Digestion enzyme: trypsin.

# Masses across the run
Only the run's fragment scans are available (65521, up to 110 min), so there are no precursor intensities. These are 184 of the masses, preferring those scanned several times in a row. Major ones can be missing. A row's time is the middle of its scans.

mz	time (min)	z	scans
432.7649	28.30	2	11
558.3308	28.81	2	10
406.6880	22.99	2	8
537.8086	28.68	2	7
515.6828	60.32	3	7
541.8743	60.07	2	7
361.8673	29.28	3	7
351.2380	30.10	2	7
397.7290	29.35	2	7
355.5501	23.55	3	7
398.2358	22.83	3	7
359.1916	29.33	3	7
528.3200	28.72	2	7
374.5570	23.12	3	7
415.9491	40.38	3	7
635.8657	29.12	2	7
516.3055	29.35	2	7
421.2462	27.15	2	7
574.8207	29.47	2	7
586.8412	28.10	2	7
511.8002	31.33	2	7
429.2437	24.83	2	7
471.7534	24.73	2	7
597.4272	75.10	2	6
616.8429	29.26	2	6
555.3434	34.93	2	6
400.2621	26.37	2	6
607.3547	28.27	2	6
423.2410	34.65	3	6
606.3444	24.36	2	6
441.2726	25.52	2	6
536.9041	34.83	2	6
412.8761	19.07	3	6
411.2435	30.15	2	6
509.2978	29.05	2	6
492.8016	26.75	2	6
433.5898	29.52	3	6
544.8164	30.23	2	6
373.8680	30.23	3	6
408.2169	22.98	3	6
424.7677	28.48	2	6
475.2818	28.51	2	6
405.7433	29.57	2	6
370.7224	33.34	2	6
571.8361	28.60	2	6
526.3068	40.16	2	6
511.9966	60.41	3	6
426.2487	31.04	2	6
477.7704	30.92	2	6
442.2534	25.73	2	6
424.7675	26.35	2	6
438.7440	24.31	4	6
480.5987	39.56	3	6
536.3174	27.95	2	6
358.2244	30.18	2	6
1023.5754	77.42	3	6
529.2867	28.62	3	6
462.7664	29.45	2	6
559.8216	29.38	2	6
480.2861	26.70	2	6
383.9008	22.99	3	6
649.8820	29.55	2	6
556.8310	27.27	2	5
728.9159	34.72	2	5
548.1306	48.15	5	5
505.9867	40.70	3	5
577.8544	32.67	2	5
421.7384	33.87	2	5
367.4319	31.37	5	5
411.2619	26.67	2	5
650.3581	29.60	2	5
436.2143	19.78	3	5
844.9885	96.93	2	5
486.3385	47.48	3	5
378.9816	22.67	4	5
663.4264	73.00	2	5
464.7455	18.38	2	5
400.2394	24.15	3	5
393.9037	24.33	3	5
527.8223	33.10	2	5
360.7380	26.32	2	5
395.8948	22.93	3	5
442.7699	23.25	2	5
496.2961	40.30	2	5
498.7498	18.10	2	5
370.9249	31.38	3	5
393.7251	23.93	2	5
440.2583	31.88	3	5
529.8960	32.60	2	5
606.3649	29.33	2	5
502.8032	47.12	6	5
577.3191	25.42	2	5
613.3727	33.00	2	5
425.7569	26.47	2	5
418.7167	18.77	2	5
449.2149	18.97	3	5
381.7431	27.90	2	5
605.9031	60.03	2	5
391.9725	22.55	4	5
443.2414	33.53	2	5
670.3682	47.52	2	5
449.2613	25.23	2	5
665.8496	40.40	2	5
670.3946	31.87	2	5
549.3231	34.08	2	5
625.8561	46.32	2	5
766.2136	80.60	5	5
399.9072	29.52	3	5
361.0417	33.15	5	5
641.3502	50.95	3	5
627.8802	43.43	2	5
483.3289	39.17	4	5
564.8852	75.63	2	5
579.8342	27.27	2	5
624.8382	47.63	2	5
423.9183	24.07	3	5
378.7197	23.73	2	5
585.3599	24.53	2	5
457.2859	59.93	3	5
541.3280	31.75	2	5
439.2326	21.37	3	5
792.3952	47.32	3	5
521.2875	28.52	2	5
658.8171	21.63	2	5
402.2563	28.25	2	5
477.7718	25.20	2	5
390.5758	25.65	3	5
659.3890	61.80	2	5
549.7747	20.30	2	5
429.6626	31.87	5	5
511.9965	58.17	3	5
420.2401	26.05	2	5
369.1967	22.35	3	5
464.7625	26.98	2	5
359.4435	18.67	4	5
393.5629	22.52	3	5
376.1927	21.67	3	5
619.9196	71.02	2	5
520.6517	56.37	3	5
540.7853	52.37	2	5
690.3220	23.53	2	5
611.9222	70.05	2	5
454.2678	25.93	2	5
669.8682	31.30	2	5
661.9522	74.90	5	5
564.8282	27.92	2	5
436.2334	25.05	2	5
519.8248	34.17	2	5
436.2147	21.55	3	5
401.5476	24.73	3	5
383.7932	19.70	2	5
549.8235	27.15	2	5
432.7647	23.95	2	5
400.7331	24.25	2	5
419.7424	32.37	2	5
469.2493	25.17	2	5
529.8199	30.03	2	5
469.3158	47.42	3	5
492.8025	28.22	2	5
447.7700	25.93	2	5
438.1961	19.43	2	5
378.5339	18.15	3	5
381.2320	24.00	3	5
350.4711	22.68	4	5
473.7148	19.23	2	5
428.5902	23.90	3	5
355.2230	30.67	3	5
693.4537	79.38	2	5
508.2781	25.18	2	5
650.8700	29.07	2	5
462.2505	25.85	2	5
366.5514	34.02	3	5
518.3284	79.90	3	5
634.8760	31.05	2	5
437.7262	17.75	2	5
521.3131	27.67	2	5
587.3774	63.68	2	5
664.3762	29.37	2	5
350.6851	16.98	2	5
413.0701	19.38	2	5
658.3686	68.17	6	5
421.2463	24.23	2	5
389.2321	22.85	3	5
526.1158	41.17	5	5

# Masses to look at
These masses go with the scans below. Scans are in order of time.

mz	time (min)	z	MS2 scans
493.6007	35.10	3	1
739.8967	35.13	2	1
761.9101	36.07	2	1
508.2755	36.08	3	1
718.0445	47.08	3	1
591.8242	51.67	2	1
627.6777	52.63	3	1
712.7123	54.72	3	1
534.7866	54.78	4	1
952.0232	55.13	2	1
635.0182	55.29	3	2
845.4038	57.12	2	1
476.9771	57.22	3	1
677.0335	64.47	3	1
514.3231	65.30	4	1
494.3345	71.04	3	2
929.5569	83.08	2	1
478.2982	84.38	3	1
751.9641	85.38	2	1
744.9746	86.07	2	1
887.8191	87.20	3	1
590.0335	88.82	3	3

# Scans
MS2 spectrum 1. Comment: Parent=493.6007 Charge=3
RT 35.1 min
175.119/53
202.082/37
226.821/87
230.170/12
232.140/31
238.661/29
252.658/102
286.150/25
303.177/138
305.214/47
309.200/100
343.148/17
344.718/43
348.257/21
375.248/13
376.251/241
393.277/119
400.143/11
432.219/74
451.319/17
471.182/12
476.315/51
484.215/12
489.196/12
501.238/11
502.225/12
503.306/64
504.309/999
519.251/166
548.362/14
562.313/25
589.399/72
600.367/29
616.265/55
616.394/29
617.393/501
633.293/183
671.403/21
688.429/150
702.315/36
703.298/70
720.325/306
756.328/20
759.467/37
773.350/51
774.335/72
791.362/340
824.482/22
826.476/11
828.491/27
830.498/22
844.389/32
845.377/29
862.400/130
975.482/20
Marked peaks:
y1	175.119
internal-SN	202.082
y2	232.140
y3-NH3	286.150
y3	303.177
whole tag	305.214
a1	348.257
b1	376.251
y4	432.219
a2	476.315
y5-H2O	501.238
y5-NH3	502.225
b2	504.309
y5	519.251
a3	589.399
b3-NH3	600.367
y6-NH3	616.265
b3	617.393
y6	633.293
b4-NH3	671.403
b4	688.429
y7-H2O	702.315
y7-NH3	703.298
y7	720.325
b5	759.467
y8-H2O	773.350
y8-NH3	774.335
y8	791.362
b6-H2O	828.491
y9-H2O	844.389
y9-NH3	845.377
y9	862.400
y10	975.482
Best hit: [+304.2071]-AQLAASNSEAGR 99%

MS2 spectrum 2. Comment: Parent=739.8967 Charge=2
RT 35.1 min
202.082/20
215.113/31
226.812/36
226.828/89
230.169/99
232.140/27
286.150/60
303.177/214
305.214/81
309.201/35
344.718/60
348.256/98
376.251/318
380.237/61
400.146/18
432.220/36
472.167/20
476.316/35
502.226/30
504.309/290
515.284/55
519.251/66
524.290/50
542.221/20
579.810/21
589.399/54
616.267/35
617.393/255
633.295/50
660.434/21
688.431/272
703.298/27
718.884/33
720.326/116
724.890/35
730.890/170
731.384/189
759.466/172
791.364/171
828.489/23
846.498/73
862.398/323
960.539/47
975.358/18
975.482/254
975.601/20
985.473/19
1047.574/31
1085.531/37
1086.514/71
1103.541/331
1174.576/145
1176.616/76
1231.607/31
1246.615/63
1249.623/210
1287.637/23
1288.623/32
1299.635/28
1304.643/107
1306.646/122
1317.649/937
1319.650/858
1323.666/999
The same neutral mass as scan 1, in a different charge state and at about the same time. Shared peaks include scan 1's y3, y4, y5, y6, y7, y8, y9 and y10.
Marked peaks:
internal-SN	202.082
y2-NH3	215.113
y2	232.140
y3-NH3	286.150
y3	303.177
whole tag	305.214
a1	348.256
b1	376.251
y4	432.220
a2	476.316
y5-NH3	502.226
b2	504.309
y5	519.251
a3	589.399
y6-NH3	616.267
b3	617.393
y6	633.295
a4	660.434
b4	688.431
y7-NH3	703.298
y7	720.326
precursor-H2O++	730.890
precursor-NH3++	731.384
b5	759.466
y8	791.364
b6-H2O	828.489
b6	846.498
y9	862.398
b7	960.539
y10	975.482
b8	1047.574
y11-H2O	1085.531
y11-NH3	1086.514
y11	1103.541
b9	1176.616
b11-NH3	1287.637
Best hit: [+304.2071]-AQLAASNSEAGR 99%

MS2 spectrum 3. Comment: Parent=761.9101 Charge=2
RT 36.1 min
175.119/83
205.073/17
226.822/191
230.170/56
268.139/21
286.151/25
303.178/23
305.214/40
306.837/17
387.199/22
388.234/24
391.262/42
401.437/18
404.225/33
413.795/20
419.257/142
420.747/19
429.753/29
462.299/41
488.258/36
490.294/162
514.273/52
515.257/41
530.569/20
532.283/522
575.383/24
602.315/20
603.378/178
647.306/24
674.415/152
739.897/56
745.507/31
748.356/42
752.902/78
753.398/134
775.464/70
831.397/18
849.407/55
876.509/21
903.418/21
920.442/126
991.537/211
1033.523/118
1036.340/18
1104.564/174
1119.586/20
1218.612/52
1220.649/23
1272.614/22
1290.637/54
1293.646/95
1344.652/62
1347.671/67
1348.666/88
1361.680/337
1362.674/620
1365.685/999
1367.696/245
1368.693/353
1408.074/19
Marked peaks:
y1	175.119
y2-NH3	286.151
y2	303.178
whole tag	305.214
y3-NH3	387.199
a1	391.262
y3	404.225
b1	419.257
a2	462.299
b2	490.294
y4-H2O	514.273
y4-NH3	515.257
y4	532.283
a3	575.383
b3	603.378
y5	647.306
b4	674.415
y6	748.356
precursor-H2O++	752.902
precursor-NH3++	753.398
b5	775.464
y7-H2O	831.397
y7	849.407
b6	876.509
y8-NH3	903.418
y8	920.442
b7	991.537
y9	1033.523
y10	1104.564
b8	1119.586
b9	1220.649
Best hit: [+304.2071]-NALATTDQTQR 99%

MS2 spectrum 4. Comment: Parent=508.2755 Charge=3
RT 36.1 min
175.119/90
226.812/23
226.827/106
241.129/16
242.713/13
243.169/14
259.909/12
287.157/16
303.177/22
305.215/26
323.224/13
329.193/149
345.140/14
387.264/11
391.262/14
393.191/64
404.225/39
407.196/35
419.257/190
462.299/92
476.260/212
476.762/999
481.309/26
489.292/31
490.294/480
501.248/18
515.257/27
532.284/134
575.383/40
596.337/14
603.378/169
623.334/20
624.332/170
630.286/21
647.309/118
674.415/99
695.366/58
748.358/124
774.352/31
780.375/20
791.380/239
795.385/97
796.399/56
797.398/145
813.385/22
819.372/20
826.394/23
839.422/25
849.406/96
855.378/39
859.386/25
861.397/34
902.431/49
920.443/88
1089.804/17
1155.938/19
Same neutral mass as scan 3, in a different charge state and at about the same time. Recurring here: scan 3's y1, y2, y3, y4, y5, y6, y7 and y8.
Marked peaks:
y1	175.119
y2	303.177
whole tag	305.215
internal-TDQ	345.140
a1	391.262
y3	404.225
b1	419.257
a2	462.299
b2	490.294
y4-NH3	515.257
y4	532.284
a3	575.383
b3	603.378
y5-NH3	630.286
y5	647.309
b4	674.415
y6	748.358
y7	849.406
y8-H2O	902.431
y8	920.443
Best hit: [+304.2071]-NALATTDQTQR 99%

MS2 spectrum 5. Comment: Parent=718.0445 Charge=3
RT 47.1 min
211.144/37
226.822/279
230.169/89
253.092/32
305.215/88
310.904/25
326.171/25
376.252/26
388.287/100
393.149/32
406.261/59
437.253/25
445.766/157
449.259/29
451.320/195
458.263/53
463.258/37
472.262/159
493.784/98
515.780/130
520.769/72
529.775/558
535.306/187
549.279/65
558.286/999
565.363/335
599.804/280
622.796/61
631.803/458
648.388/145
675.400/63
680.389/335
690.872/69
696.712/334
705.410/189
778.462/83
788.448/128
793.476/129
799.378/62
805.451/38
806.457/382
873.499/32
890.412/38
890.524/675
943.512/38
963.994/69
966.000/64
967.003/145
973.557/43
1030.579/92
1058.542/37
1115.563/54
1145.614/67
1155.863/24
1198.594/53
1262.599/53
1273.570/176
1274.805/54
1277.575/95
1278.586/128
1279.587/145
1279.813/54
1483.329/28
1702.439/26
Marked peaks:
internal-PL	211.144
internal-HD	253.092
whole tag	305.215
internal-PLD	326.171
b1	406.261
y5-NH3++	437.253
y5++	445.766
y1	451.320
b6-H2O++	463.258
b6++	472.262
b7-H2O++	520.769
b7++	529.775
b2	535.306
b8-H2O++	549.279
b8++	558.286
y2	565.363
b9-H2O++	622.796
b9++	631.803
b3	648.388
y3	680.389
precursor-CH4SO+++	696.712
b4	705.410
a5	778.462
b5-H2O	788.448
y4	793.476
b5	806.457
y5-NH3	873.499
y5	890.524
b6	943.512
y6-CH4SO	973.557
y7-CH4SO	1030.579
b7	1058.542
b8	1115.563
y8-CH4SO	1145.614
b9-CH4SO	1198.594
b9	1262.599
Best hit: [+304.2071]-TEIGTHDGM[+15.9949]PLDNK[+304.2071] 99%

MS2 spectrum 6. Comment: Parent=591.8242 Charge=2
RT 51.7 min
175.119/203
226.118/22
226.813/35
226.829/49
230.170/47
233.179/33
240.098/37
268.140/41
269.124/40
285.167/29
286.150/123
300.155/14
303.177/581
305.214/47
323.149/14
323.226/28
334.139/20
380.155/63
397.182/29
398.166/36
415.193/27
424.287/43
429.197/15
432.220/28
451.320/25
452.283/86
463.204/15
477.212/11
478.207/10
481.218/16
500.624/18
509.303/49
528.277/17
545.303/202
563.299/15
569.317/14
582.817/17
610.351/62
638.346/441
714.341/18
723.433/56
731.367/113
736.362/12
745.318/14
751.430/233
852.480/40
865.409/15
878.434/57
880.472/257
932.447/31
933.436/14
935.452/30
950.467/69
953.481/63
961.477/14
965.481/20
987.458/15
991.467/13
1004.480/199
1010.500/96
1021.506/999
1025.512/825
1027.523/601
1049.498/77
Marked peaks:
y1	175.119
y2-H2O	285.167
y2-NH3	286.150
internal-GEI	300.155
y2	303.177
whole tag	305.214
y3-NH3	415.193
a1	424.287
internal-GEIE	429.197
y3	432.220
b1	452.283
b2	509.303
y4-NH3	528.277
y4	545.303
precursor-H2O++	582.817
a3	610.351
b3	638.346
y6-NH3	714.341
a4	723.433
y6	731.367
b4	751.430
a5	852.480
b5	880.472
Best hit: [+304.2071]-FGEIEQR 99%

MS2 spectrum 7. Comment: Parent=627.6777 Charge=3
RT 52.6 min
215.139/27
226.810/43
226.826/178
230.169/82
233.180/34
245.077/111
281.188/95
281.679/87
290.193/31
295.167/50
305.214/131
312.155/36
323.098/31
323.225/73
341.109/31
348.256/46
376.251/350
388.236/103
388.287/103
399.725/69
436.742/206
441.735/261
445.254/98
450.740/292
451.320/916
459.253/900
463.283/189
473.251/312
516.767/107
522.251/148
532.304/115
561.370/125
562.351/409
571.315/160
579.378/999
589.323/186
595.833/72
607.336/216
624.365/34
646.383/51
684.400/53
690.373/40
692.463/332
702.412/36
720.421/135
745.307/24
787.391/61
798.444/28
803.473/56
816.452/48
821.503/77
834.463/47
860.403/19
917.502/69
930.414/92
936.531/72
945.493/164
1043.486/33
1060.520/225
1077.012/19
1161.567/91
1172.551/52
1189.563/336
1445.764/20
Marked peaks: none made
Best hit: unassigned

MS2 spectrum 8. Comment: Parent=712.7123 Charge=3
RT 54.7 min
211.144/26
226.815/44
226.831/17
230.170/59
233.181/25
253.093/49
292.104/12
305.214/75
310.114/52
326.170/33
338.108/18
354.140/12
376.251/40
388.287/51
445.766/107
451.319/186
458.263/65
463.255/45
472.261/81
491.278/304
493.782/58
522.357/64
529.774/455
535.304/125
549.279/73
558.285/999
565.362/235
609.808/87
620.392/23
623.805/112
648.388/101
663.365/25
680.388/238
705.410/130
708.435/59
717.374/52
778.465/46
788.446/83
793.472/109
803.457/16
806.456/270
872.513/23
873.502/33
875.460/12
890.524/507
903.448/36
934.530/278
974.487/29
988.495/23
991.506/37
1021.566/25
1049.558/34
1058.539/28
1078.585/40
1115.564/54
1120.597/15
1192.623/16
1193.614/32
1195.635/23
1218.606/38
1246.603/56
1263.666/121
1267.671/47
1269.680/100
Compared with scan 5, the neutral mass is about 16.00 Da lighter. Shared peaks include that scan's b8, b8++, y1, y2, y3, y4, y5 and y5++. Moved by the same mass, divided by the ion's charge: scan 5's b9 to 1246.603, b9++ to 623.805.
Marked peaks:
internal-PL	211.144
internal-HD	253.093
whole tag	305.214
internal-HDG	310.114
internal-PLD	326.170
internal-THD	354.140
y5++	445.766
y1	451.319
b6-H2O++	463.255
b6++	472.261
b7++	529.774
b2	535.304
b8-H2O++	549.279
b8++	558.285
y2	565.362
a3	620.392
b9++	623.805
b3	648.388
y3-NH3	663.365
y3	680.388
b4	705.410
a5	778.465
b5-H2O	788.446
y4	793.472
b5	806.456
y5-H2O	872.513
y5-NH3	873.502
y5	890.524
y6	1021.566
b7	1058.539
y7	1078.585
b8	1115.564
y8	1193.614
a9	1218.606
b9	1246.603
Best hit: [+304.2071]-TEIGTHDGMPLDNK[+304.2071] 99%

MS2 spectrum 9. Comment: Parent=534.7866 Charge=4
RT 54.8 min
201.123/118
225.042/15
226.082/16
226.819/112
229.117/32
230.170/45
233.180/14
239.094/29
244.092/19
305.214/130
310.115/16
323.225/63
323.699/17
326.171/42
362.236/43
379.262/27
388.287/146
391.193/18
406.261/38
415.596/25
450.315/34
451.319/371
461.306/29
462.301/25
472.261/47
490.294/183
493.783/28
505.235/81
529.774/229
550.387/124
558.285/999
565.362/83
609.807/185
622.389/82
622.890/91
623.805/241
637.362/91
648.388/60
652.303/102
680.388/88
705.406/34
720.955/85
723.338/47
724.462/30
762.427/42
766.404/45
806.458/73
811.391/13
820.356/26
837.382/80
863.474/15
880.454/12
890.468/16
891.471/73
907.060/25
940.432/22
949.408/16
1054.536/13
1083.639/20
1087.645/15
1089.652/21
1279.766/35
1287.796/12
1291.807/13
The same neutral mass as scan 8, at another charge and at about the same time. Shared peaks include scan 8's b5, b6++, b7++, b8++, b9++, y1, y2 and y3.
Marked peaks:
internal-LD-CO	201.123
internal-LD	229.117
whole tag	305.214
internal-HDG	310.115
internal-PLD	326.171
b1	406.261
y1	451.319
b6++	472.261
b7++	529.774
b8++	558.285
y2	565.362
b9++	623.805
b3	648.388
y3	680.388
b4	705.406
b5	806.458
Best hit: [+304.2071]-TEIGTHDGMPLDNK[+304.2071] 99%

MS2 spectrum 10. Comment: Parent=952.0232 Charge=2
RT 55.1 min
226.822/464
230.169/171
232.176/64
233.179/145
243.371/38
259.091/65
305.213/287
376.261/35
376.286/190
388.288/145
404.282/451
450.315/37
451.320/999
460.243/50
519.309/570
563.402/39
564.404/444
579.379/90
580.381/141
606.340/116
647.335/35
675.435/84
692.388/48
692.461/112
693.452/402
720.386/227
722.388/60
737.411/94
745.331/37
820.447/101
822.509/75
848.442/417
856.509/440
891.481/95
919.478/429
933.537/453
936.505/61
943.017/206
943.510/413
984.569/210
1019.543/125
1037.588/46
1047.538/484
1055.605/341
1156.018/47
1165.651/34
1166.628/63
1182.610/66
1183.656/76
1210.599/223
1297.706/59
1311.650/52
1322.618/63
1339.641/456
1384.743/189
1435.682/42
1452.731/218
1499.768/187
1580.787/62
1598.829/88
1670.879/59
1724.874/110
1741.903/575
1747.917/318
Marked peaks:
whole tag	305.213
a1	376.286
b1	404.282
y1	451.320
b2	519.309
y2	564.404
b3	606.340
y3-H2O	675.435
a4	692.388
y3	693.452
b4	720.386
a5	820.447
b5	848.442
y4	856.509
a6	891.481
b6	919.478
precursor-H2O++	943.017
precursor-NH3++	943.510
y5	984.569
a7	1019.543
y6-H2O	1037.588
b7	1047.538
y6	1055.605
y7-H2O	1165.651
y7-NH3	1166.628
a8	1182.610
y7	1183.656
b8	1210.599
y8	1297.706
a9	1311.650
b9-NH3	1322.618
b9	1339.641
y9	1384.743
b10	1452.731
y10	1499.768
Best hit: [+304.2071]-VDSNQAQYELK[+304.2071] 99%

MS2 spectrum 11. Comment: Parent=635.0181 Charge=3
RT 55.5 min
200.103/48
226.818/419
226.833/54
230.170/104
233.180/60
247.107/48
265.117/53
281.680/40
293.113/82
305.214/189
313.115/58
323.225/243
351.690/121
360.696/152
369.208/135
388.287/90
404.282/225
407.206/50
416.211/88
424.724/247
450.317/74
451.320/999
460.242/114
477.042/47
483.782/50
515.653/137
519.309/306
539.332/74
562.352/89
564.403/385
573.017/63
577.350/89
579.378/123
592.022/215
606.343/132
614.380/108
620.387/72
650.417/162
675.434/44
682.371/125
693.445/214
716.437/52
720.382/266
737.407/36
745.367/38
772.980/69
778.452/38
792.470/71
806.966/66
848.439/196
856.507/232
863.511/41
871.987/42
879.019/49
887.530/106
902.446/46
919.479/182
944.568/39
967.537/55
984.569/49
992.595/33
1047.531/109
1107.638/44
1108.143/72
Same neutral mass as scan 10, at another charge and at about the same time. Recurring here: scan 10's b5, b6, b7, y1, y2, y3, y4 and y5.
Marked peaks:
internal-QA	200.103
internal-YE-CO	265.117
internal-YE	293.113
whole tag	305.214
b1	404.282
y1	451.320
y5-H2O++	483.782
b2	519.309
y2	564.403
b3	606.343
y3-H2O	675.434
y3	693.445
b4	720.382
b5	848.439
y4	856.507
b6-NH3	902.446
b6	919.479
y5-NH3	967.537
y5	984.569
b7	1047.531
Best hit: [+304.2071]-VDSNQAQYELK[+304.2071] 99%

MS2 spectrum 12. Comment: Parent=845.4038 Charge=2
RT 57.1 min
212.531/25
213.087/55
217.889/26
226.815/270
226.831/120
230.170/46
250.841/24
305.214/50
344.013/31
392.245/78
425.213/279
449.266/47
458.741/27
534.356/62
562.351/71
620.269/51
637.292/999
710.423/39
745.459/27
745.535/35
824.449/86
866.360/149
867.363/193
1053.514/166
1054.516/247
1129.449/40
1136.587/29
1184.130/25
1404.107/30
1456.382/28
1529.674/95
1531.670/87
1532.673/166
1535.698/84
Marked peaks:
internal-DP	213.087
whole tag	305.214
b1	392.245
y3	425.213
b2	449.266
a3	534.356
b3	562.351
y5-NH3	620.269
y5	637.292
b5	824.449
y8	866.360
b8	1053.514
Best hit: [+304.2071]-SGIFDGGDPDYSR 85%; alternatively something else 15%

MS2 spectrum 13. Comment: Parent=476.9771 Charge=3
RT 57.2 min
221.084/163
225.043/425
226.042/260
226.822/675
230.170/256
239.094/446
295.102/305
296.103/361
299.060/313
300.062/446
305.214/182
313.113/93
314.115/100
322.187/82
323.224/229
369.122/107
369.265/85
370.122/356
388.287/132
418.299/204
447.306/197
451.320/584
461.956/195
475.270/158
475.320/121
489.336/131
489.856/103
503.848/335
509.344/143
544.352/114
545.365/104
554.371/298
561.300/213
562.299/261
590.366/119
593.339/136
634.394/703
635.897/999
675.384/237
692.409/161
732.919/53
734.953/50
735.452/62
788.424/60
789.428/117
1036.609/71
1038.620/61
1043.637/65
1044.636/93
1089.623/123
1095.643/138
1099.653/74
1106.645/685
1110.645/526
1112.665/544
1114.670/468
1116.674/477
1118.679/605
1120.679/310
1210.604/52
Marked peaks:
whole tag	305.214
y2	322.187
b1++	369.265
b3++	447.306
b4++	503.848
b5-H2O++	545.365
b5++	554.371
y5	593.339
y6-NH3	675.384
y6	692.409
Best hit: [+304.2071]-K[+304.2071]VGLTFR 75%; alternatively something else 25%

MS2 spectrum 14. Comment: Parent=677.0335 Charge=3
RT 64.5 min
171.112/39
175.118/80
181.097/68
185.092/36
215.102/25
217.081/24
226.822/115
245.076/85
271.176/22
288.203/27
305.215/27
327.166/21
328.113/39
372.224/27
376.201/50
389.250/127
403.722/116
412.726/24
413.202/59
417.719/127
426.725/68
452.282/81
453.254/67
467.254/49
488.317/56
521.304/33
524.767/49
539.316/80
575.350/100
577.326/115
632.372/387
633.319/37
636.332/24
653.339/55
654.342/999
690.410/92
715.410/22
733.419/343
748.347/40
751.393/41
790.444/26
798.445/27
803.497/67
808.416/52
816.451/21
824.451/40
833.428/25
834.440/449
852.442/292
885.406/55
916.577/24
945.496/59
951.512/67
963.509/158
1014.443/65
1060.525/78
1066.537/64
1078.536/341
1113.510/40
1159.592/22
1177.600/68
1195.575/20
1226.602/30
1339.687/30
Marked peaks:
y1	175.118
y2-NH3	271.176
y2	288.203
whole tag	305.215
y3-NH3	372.224
y3	389.250
b3	577.326
b9-H2O++	632.372
y5	633.319
b4	690.410
y6	748.347
b5	803.497
y14++	834.440
y7	885.406
b6	916.577
y8	1014.443
y9	1113.510
y10	1226.602
y11	1339.687
Best hit: [+304.2071]-GNTILLVEHDEDTIR 99%
Another precursor seems to contribute: [+304.2071]-FSDPTVDETTGSVTLR [z=3] - y4 488.317, b2 539.316, y5 575.350, b3 654.342, y7 733.419, b4 751.393, b5 852.442, b6 951.512, y9 963.509, b7 1066.537, y10 1078.536, y11 1177.600, b8 1195.575

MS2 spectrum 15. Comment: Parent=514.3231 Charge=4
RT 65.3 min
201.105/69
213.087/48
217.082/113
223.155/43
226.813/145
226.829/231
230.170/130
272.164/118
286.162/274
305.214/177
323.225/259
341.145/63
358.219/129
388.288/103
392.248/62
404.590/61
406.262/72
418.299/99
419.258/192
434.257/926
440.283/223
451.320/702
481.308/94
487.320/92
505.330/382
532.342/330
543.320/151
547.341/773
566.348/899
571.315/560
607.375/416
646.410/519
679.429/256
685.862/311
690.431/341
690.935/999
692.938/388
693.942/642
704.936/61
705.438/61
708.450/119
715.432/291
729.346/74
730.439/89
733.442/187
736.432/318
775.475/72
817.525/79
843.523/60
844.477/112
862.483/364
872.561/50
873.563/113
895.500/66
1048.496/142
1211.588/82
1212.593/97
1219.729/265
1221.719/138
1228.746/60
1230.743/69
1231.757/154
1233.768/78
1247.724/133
Marked peaks:
whole tag	305.214
b1	392.248
y8+++	404.590
y1	451.320
y6++	481.308
b2-H2O	487.320
b2	505.330
b7++	547.341
b4	730.439
y11++	775.475
b5	843.523
Best hit: [+304.2071]-SLPQLHILSRPGK[+304.2071] 30%; alternatively [+304.2071]-SIPQLHILSRPGK[+304.2071] 30%; alternatively something else 40%
The I/L forms fit the peaks equally well.

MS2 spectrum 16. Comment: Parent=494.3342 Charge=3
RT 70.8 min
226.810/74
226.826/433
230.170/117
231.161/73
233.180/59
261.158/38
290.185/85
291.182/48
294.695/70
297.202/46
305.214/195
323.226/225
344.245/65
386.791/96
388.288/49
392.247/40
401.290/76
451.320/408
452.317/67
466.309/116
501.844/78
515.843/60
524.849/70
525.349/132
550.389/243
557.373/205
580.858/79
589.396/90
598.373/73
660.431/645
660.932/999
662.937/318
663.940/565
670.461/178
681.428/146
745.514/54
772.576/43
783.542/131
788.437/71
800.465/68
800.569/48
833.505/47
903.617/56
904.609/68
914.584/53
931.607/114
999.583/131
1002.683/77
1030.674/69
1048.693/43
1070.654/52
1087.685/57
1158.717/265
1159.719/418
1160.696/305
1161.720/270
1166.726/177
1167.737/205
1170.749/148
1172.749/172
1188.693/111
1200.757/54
Marked peaks:
b1++	231.161
whole tag	305.214
b3++	344.245
y1	451.320
b5++	466.309
b6++	515.843
y2	550.389
b2-NH3	557.373
b3-NH3	670.461
y3	681.428
a4	772.576
b4-NH3	783.542
b4	800.569
a5	903.617
b5-NH3	914.584
b5	931.607
a6	1002.683
b6	1030.674
Best hit: [+304.2071]-RILLMVK[+304.2071] 95%

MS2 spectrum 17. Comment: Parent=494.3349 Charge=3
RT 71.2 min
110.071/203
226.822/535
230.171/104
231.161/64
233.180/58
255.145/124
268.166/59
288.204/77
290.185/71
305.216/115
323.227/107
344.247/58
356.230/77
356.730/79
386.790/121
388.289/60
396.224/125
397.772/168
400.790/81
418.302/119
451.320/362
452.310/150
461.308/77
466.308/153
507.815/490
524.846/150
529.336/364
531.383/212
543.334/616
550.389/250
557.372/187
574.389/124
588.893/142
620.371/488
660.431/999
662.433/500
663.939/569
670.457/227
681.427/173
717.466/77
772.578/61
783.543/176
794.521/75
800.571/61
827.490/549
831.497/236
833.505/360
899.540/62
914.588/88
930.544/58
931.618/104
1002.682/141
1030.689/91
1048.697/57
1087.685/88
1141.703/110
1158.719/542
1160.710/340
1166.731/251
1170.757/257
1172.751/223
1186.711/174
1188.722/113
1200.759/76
Same precursor as scan 16 and at about the same time. Shared peaks include that scan's b3++, b4, b5, b5++, b6, y1, y2 and y3.
Marked peaks:
b1++	231.161
whole tag	305.216
b3++	344.247
b4++	400.790
y1	451.320
b1	461.308
b5++	466.308
y2	550.389
b2-NH3	557.372
b2	574.389
b3-NH3	670.457
y3	681.427
a4	772.578
b4-NH3	783.543
y4	794.521
b4	800.571
b5-NH3	914.588
b5	931.618
a6	1002.682
b6	1030.689
Best hit: [+304.2071]-RILLMVK[+304.2071] 99%

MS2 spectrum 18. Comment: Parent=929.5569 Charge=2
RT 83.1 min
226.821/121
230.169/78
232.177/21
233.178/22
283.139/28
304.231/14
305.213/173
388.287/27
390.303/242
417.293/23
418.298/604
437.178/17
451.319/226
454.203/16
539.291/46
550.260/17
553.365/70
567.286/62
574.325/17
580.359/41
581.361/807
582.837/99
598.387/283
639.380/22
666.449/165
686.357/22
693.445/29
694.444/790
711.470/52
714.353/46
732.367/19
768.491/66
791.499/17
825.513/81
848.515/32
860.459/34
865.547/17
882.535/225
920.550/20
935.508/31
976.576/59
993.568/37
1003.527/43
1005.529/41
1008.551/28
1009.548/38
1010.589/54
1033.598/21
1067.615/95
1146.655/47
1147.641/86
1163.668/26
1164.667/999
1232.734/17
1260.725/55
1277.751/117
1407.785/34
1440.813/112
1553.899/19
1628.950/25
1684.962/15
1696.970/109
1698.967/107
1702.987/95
Marked peaks:
internal-PGQ	283.139
whole tag	305.213
a1	390.303
b1	418.298
y1	451.319
internal-PGQGGG	454.203
a2	553.365
y9-NH3++	574.325
b2	581.361
y9++	582.837
y2	598.387
y10++	639.380
a3	666.449
b3	694.444
y3	711.470
y4	768.491
b4	791.499
y5	825.513
b5	848.515
y6	882.535
precursor-H2O++	920.550
b6	976.576
y7-NH3	993.568
y7	1010.589
b7	1033.598
y8	1067.615
b9	1147.641
y9	1164.667
a10	1232.734
b10	1260.725
y10	1277.751
b11	1407.785
y11	1440.813
Best hit: [+304.2071]-IYLPGQGGGIFK[+304.2071] 99%

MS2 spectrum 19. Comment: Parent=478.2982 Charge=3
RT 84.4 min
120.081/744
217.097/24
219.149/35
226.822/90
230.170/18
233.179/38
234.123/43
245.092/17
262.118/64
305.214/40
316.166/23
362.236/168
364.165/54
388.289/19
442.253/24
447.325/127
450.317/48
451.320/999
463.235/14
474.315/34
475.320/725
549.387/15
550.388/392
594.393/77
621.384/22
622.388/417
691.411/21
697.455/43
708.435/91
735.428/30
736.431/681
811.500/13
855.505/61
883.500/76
Marked peaks:
immonium F	120.081
internal-FN-CO	234.123
internal-FN	262.118
whole tag	305.214
b1	362.236
a2	447.325
y1	451.320
b2	475.320
y2	550.388
a3	594.393
b3	622.388
y3	697.455
a4	708.435
b4	736.431
y4	811.500
a5	855.505
b5	883.500
Best hit: [+304.2071]-GLFNFVK[+304.2071] 99%

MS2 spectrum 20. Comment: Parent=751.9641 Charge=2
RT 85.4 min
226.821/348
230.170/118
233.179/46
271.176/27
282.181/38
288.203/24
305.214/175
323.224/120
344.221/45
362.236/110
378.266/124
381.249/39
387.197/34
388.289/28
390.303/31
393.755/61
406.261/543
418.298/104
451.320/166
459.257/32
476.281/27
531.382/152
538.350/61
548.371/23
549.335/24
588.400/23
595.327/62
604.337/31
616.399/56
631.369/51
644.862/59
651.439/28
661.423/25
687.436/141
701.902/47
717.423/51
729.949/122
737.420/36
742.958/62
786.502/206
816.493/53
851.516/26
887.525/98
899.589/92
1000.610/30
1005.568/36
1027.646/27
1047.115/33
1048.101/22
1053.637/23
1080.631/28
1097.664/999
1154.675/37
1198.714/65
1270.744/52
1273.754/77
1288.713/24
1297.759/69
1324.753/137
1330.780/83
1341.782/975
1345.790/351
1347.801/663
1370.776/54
Marked peaks:
y2-NH3	271.176
internal-PLA	282.181
y2	288.203
whole tag	305.214
a1	378.266
internal-PLAV	381.249
b1	406.261
y4-NH3	459.257
y4	476.281
y10++	549.335
a3	588.400
y5	604.337
b3	616.399
b4	687.436
y6	717.423
precursor-H2O++	742.958
b5	786.502
y7	816.493
y8	887.525
b6	899.589
y9	1000.610
b7	1027.646
y10-NH3	1080.631
y10	1097.664
Best hit: [+304.2071]-TPLAVLQSTLR 99%

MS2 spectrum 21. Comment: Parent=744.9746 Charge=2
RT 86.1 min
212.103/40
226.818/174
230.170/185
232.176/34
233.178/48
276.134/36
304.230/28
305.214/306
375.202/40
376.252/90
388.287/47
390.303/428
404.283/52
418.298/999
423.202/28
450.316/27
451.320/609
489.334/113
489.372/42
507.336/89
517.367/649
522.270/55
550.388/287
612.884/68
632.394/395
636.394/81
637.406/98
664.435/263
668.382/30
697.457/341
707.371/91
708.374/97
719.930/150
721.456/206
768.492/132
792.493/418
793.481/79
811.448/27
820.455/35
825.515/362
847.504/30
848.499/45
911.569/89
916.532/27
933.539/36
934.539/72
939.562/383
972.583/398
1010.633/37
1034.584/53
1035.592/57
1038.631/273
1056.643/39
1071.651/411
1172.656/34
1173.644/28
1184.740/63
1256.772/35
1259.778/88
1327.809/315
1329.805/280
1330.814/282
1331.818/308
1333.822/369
Marked peaks:
internal-FGA	276.134
whole tag	305.214
internal-VFGA	375.202
a1	390.303
b1	418.298
internal-FGAF	423.202
y1	451.320
a2	489.372
b2	517.367
y2	550.388
b3	664.435
y3	697.457
b4	721.456
y4	768.492
b5	792.493
y5	825.515
a6	911.569
b6	939.562
y6	972.583
a7	1010.633
b7	1038.631
y7	1071.651
Best hit: [+304.2071]-IVFGAFVK[+304.2071] 99%

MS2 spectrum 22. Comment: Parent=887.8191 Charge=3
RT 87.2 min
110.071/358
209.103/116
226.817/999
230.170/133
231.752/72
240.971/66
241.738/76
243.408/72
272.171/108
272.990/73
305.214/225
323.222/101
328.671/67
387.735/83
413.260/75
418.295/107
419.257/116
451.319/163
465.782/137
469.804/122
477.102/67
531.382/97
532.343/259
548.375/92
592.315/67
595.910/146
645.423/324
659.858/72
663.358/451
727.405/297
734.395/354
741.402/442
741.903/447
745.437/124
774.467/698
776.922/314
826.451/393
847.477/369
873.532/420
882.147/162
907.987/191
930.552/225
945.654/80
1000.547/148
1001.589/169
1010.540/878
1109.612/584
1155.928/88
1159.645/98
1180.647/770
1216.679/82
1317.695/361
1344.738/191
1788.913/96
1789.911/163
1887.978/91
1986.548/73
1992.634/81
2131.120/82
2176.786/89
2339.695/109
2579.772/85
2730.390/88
Marked peaks:
immonium H	110.071
internal-HA	209.103
y2	272.171
whole tag	305.214
b1	419.257
b2	532.343
b3	645.423
y5	663.358
y6	734.395
b12++	741.402
b12++ iso1	741.903
b4	774.467
b13++	776.922
b14++	826.451
y7	847.477
b5	873.532
precursor-NH3+++	882.147
b15++	907.987
b6	930.552
b7	1001.589
y8	1010.540
y9	1109.612
y10	1180.647
b10	1216.679
y11	1317.695
b11	1344.738
y17	1788.913
y17 iso1	1789.911
y18	1887.978
Best hit: [+304.2071]-NLLEVGAGTGQHAVYLAPFFPR 99%

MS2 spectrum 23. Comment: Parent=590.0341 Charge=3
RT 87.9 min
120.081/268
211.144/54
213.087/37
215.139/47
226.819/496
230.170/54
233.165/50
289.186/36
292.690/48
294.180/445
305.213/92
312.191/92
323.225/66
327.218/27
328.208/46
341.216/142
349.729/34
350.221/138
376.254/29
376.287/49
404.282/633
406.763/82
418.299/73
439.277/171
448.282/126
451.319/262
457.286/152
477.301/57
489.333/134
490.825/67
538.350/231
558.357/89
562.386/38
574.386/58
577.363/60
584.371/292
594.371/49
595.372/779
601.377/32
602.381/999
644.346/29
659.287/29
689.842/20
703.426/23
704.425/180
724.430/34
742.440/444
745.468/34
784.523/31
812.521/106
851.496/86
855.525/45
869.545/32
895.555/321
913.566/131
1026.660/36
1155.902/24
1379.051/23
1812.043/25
Marked peaks:
immonium F	120.081
internal-PL	211.144
internal-LT	215.139
y3-H2O++	289.186
internal-TPL-H2O	294.180
whole tag	305.213
internal-TPL	312.191
a1	376.287
b1	404.282
y1	451.319
y2	538.350
a3	574.386
y3-H2O	577.363
b3-H2O	584.371
y3	595.372
b3	602.381
y4-H2O	724.430
y4	742.440
a5	784.523
b5	812.521
y5	855.525
b6-H2O	895.555
b6	913.566
Best hit: [+304.2071]-VPTPLTLFGSK[+304.2071] 99%

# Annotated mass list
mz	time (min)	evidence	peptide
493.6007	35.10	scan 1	[+304.2071]-AQLAASNSEAGR
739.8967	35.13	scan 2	[+304.2071]-AQLAASNSEAGR
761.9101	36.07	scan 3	[+304.2071]-NALATTDQTQR
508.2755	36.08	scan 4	[+304.2071]-NALATTDQTQR
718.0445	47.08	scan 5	[+304.2071]-TEIGTHDGM[+15.9949]PLDNK[+304.2071]
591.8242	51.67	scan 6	[+304.2071]-FGEIEQR
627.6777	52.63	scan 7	no label
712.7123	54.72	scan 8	[+304.2071]-TEIGTHDGMPLDNK[+304.2071]
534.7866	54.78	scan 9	[+304.2071]-TEIGTHDGMPLDNK[+304.2071]
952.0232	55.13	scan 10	[+304.2071]-VDSNQAQYELK[+304.2071]
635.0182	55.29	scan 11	[+304.2071]-VDSNQAQYELK[+304.2071]
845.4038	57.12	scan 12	[+304.2071]-SGIFDGGDPDYSR
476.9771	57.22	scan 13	[+304.2071]-K[+304.2071]VGLTFR (uncertain)
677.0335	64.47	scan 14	[+304.2071]-GNTILLVEHDEDTIR
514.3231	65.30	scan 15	[+304.2071]-SLPQLHILSRPGK[+304.2071] (only a guess)
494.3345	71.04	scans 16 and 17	[+304.2071]-RILLMVK[+304.2071]
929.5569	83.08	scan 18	[+304.2071]-IYLPGQGGGIFK[+304.2071]
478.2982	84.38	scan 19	[+304.2071]-GLFNFVK[+304.2071]
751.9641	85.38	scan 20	[+304.2071]-TPLAVLQSTLR
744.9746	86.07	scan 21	[+304.2071]-IVFGAFVK[+304.2071]
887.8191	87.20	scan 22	[+304.2071]-NLLEVGAGTGQHAVYLAPFFPR
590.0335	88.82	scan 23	[+304.2071]-VPTPLTLFGSK[+304.2071]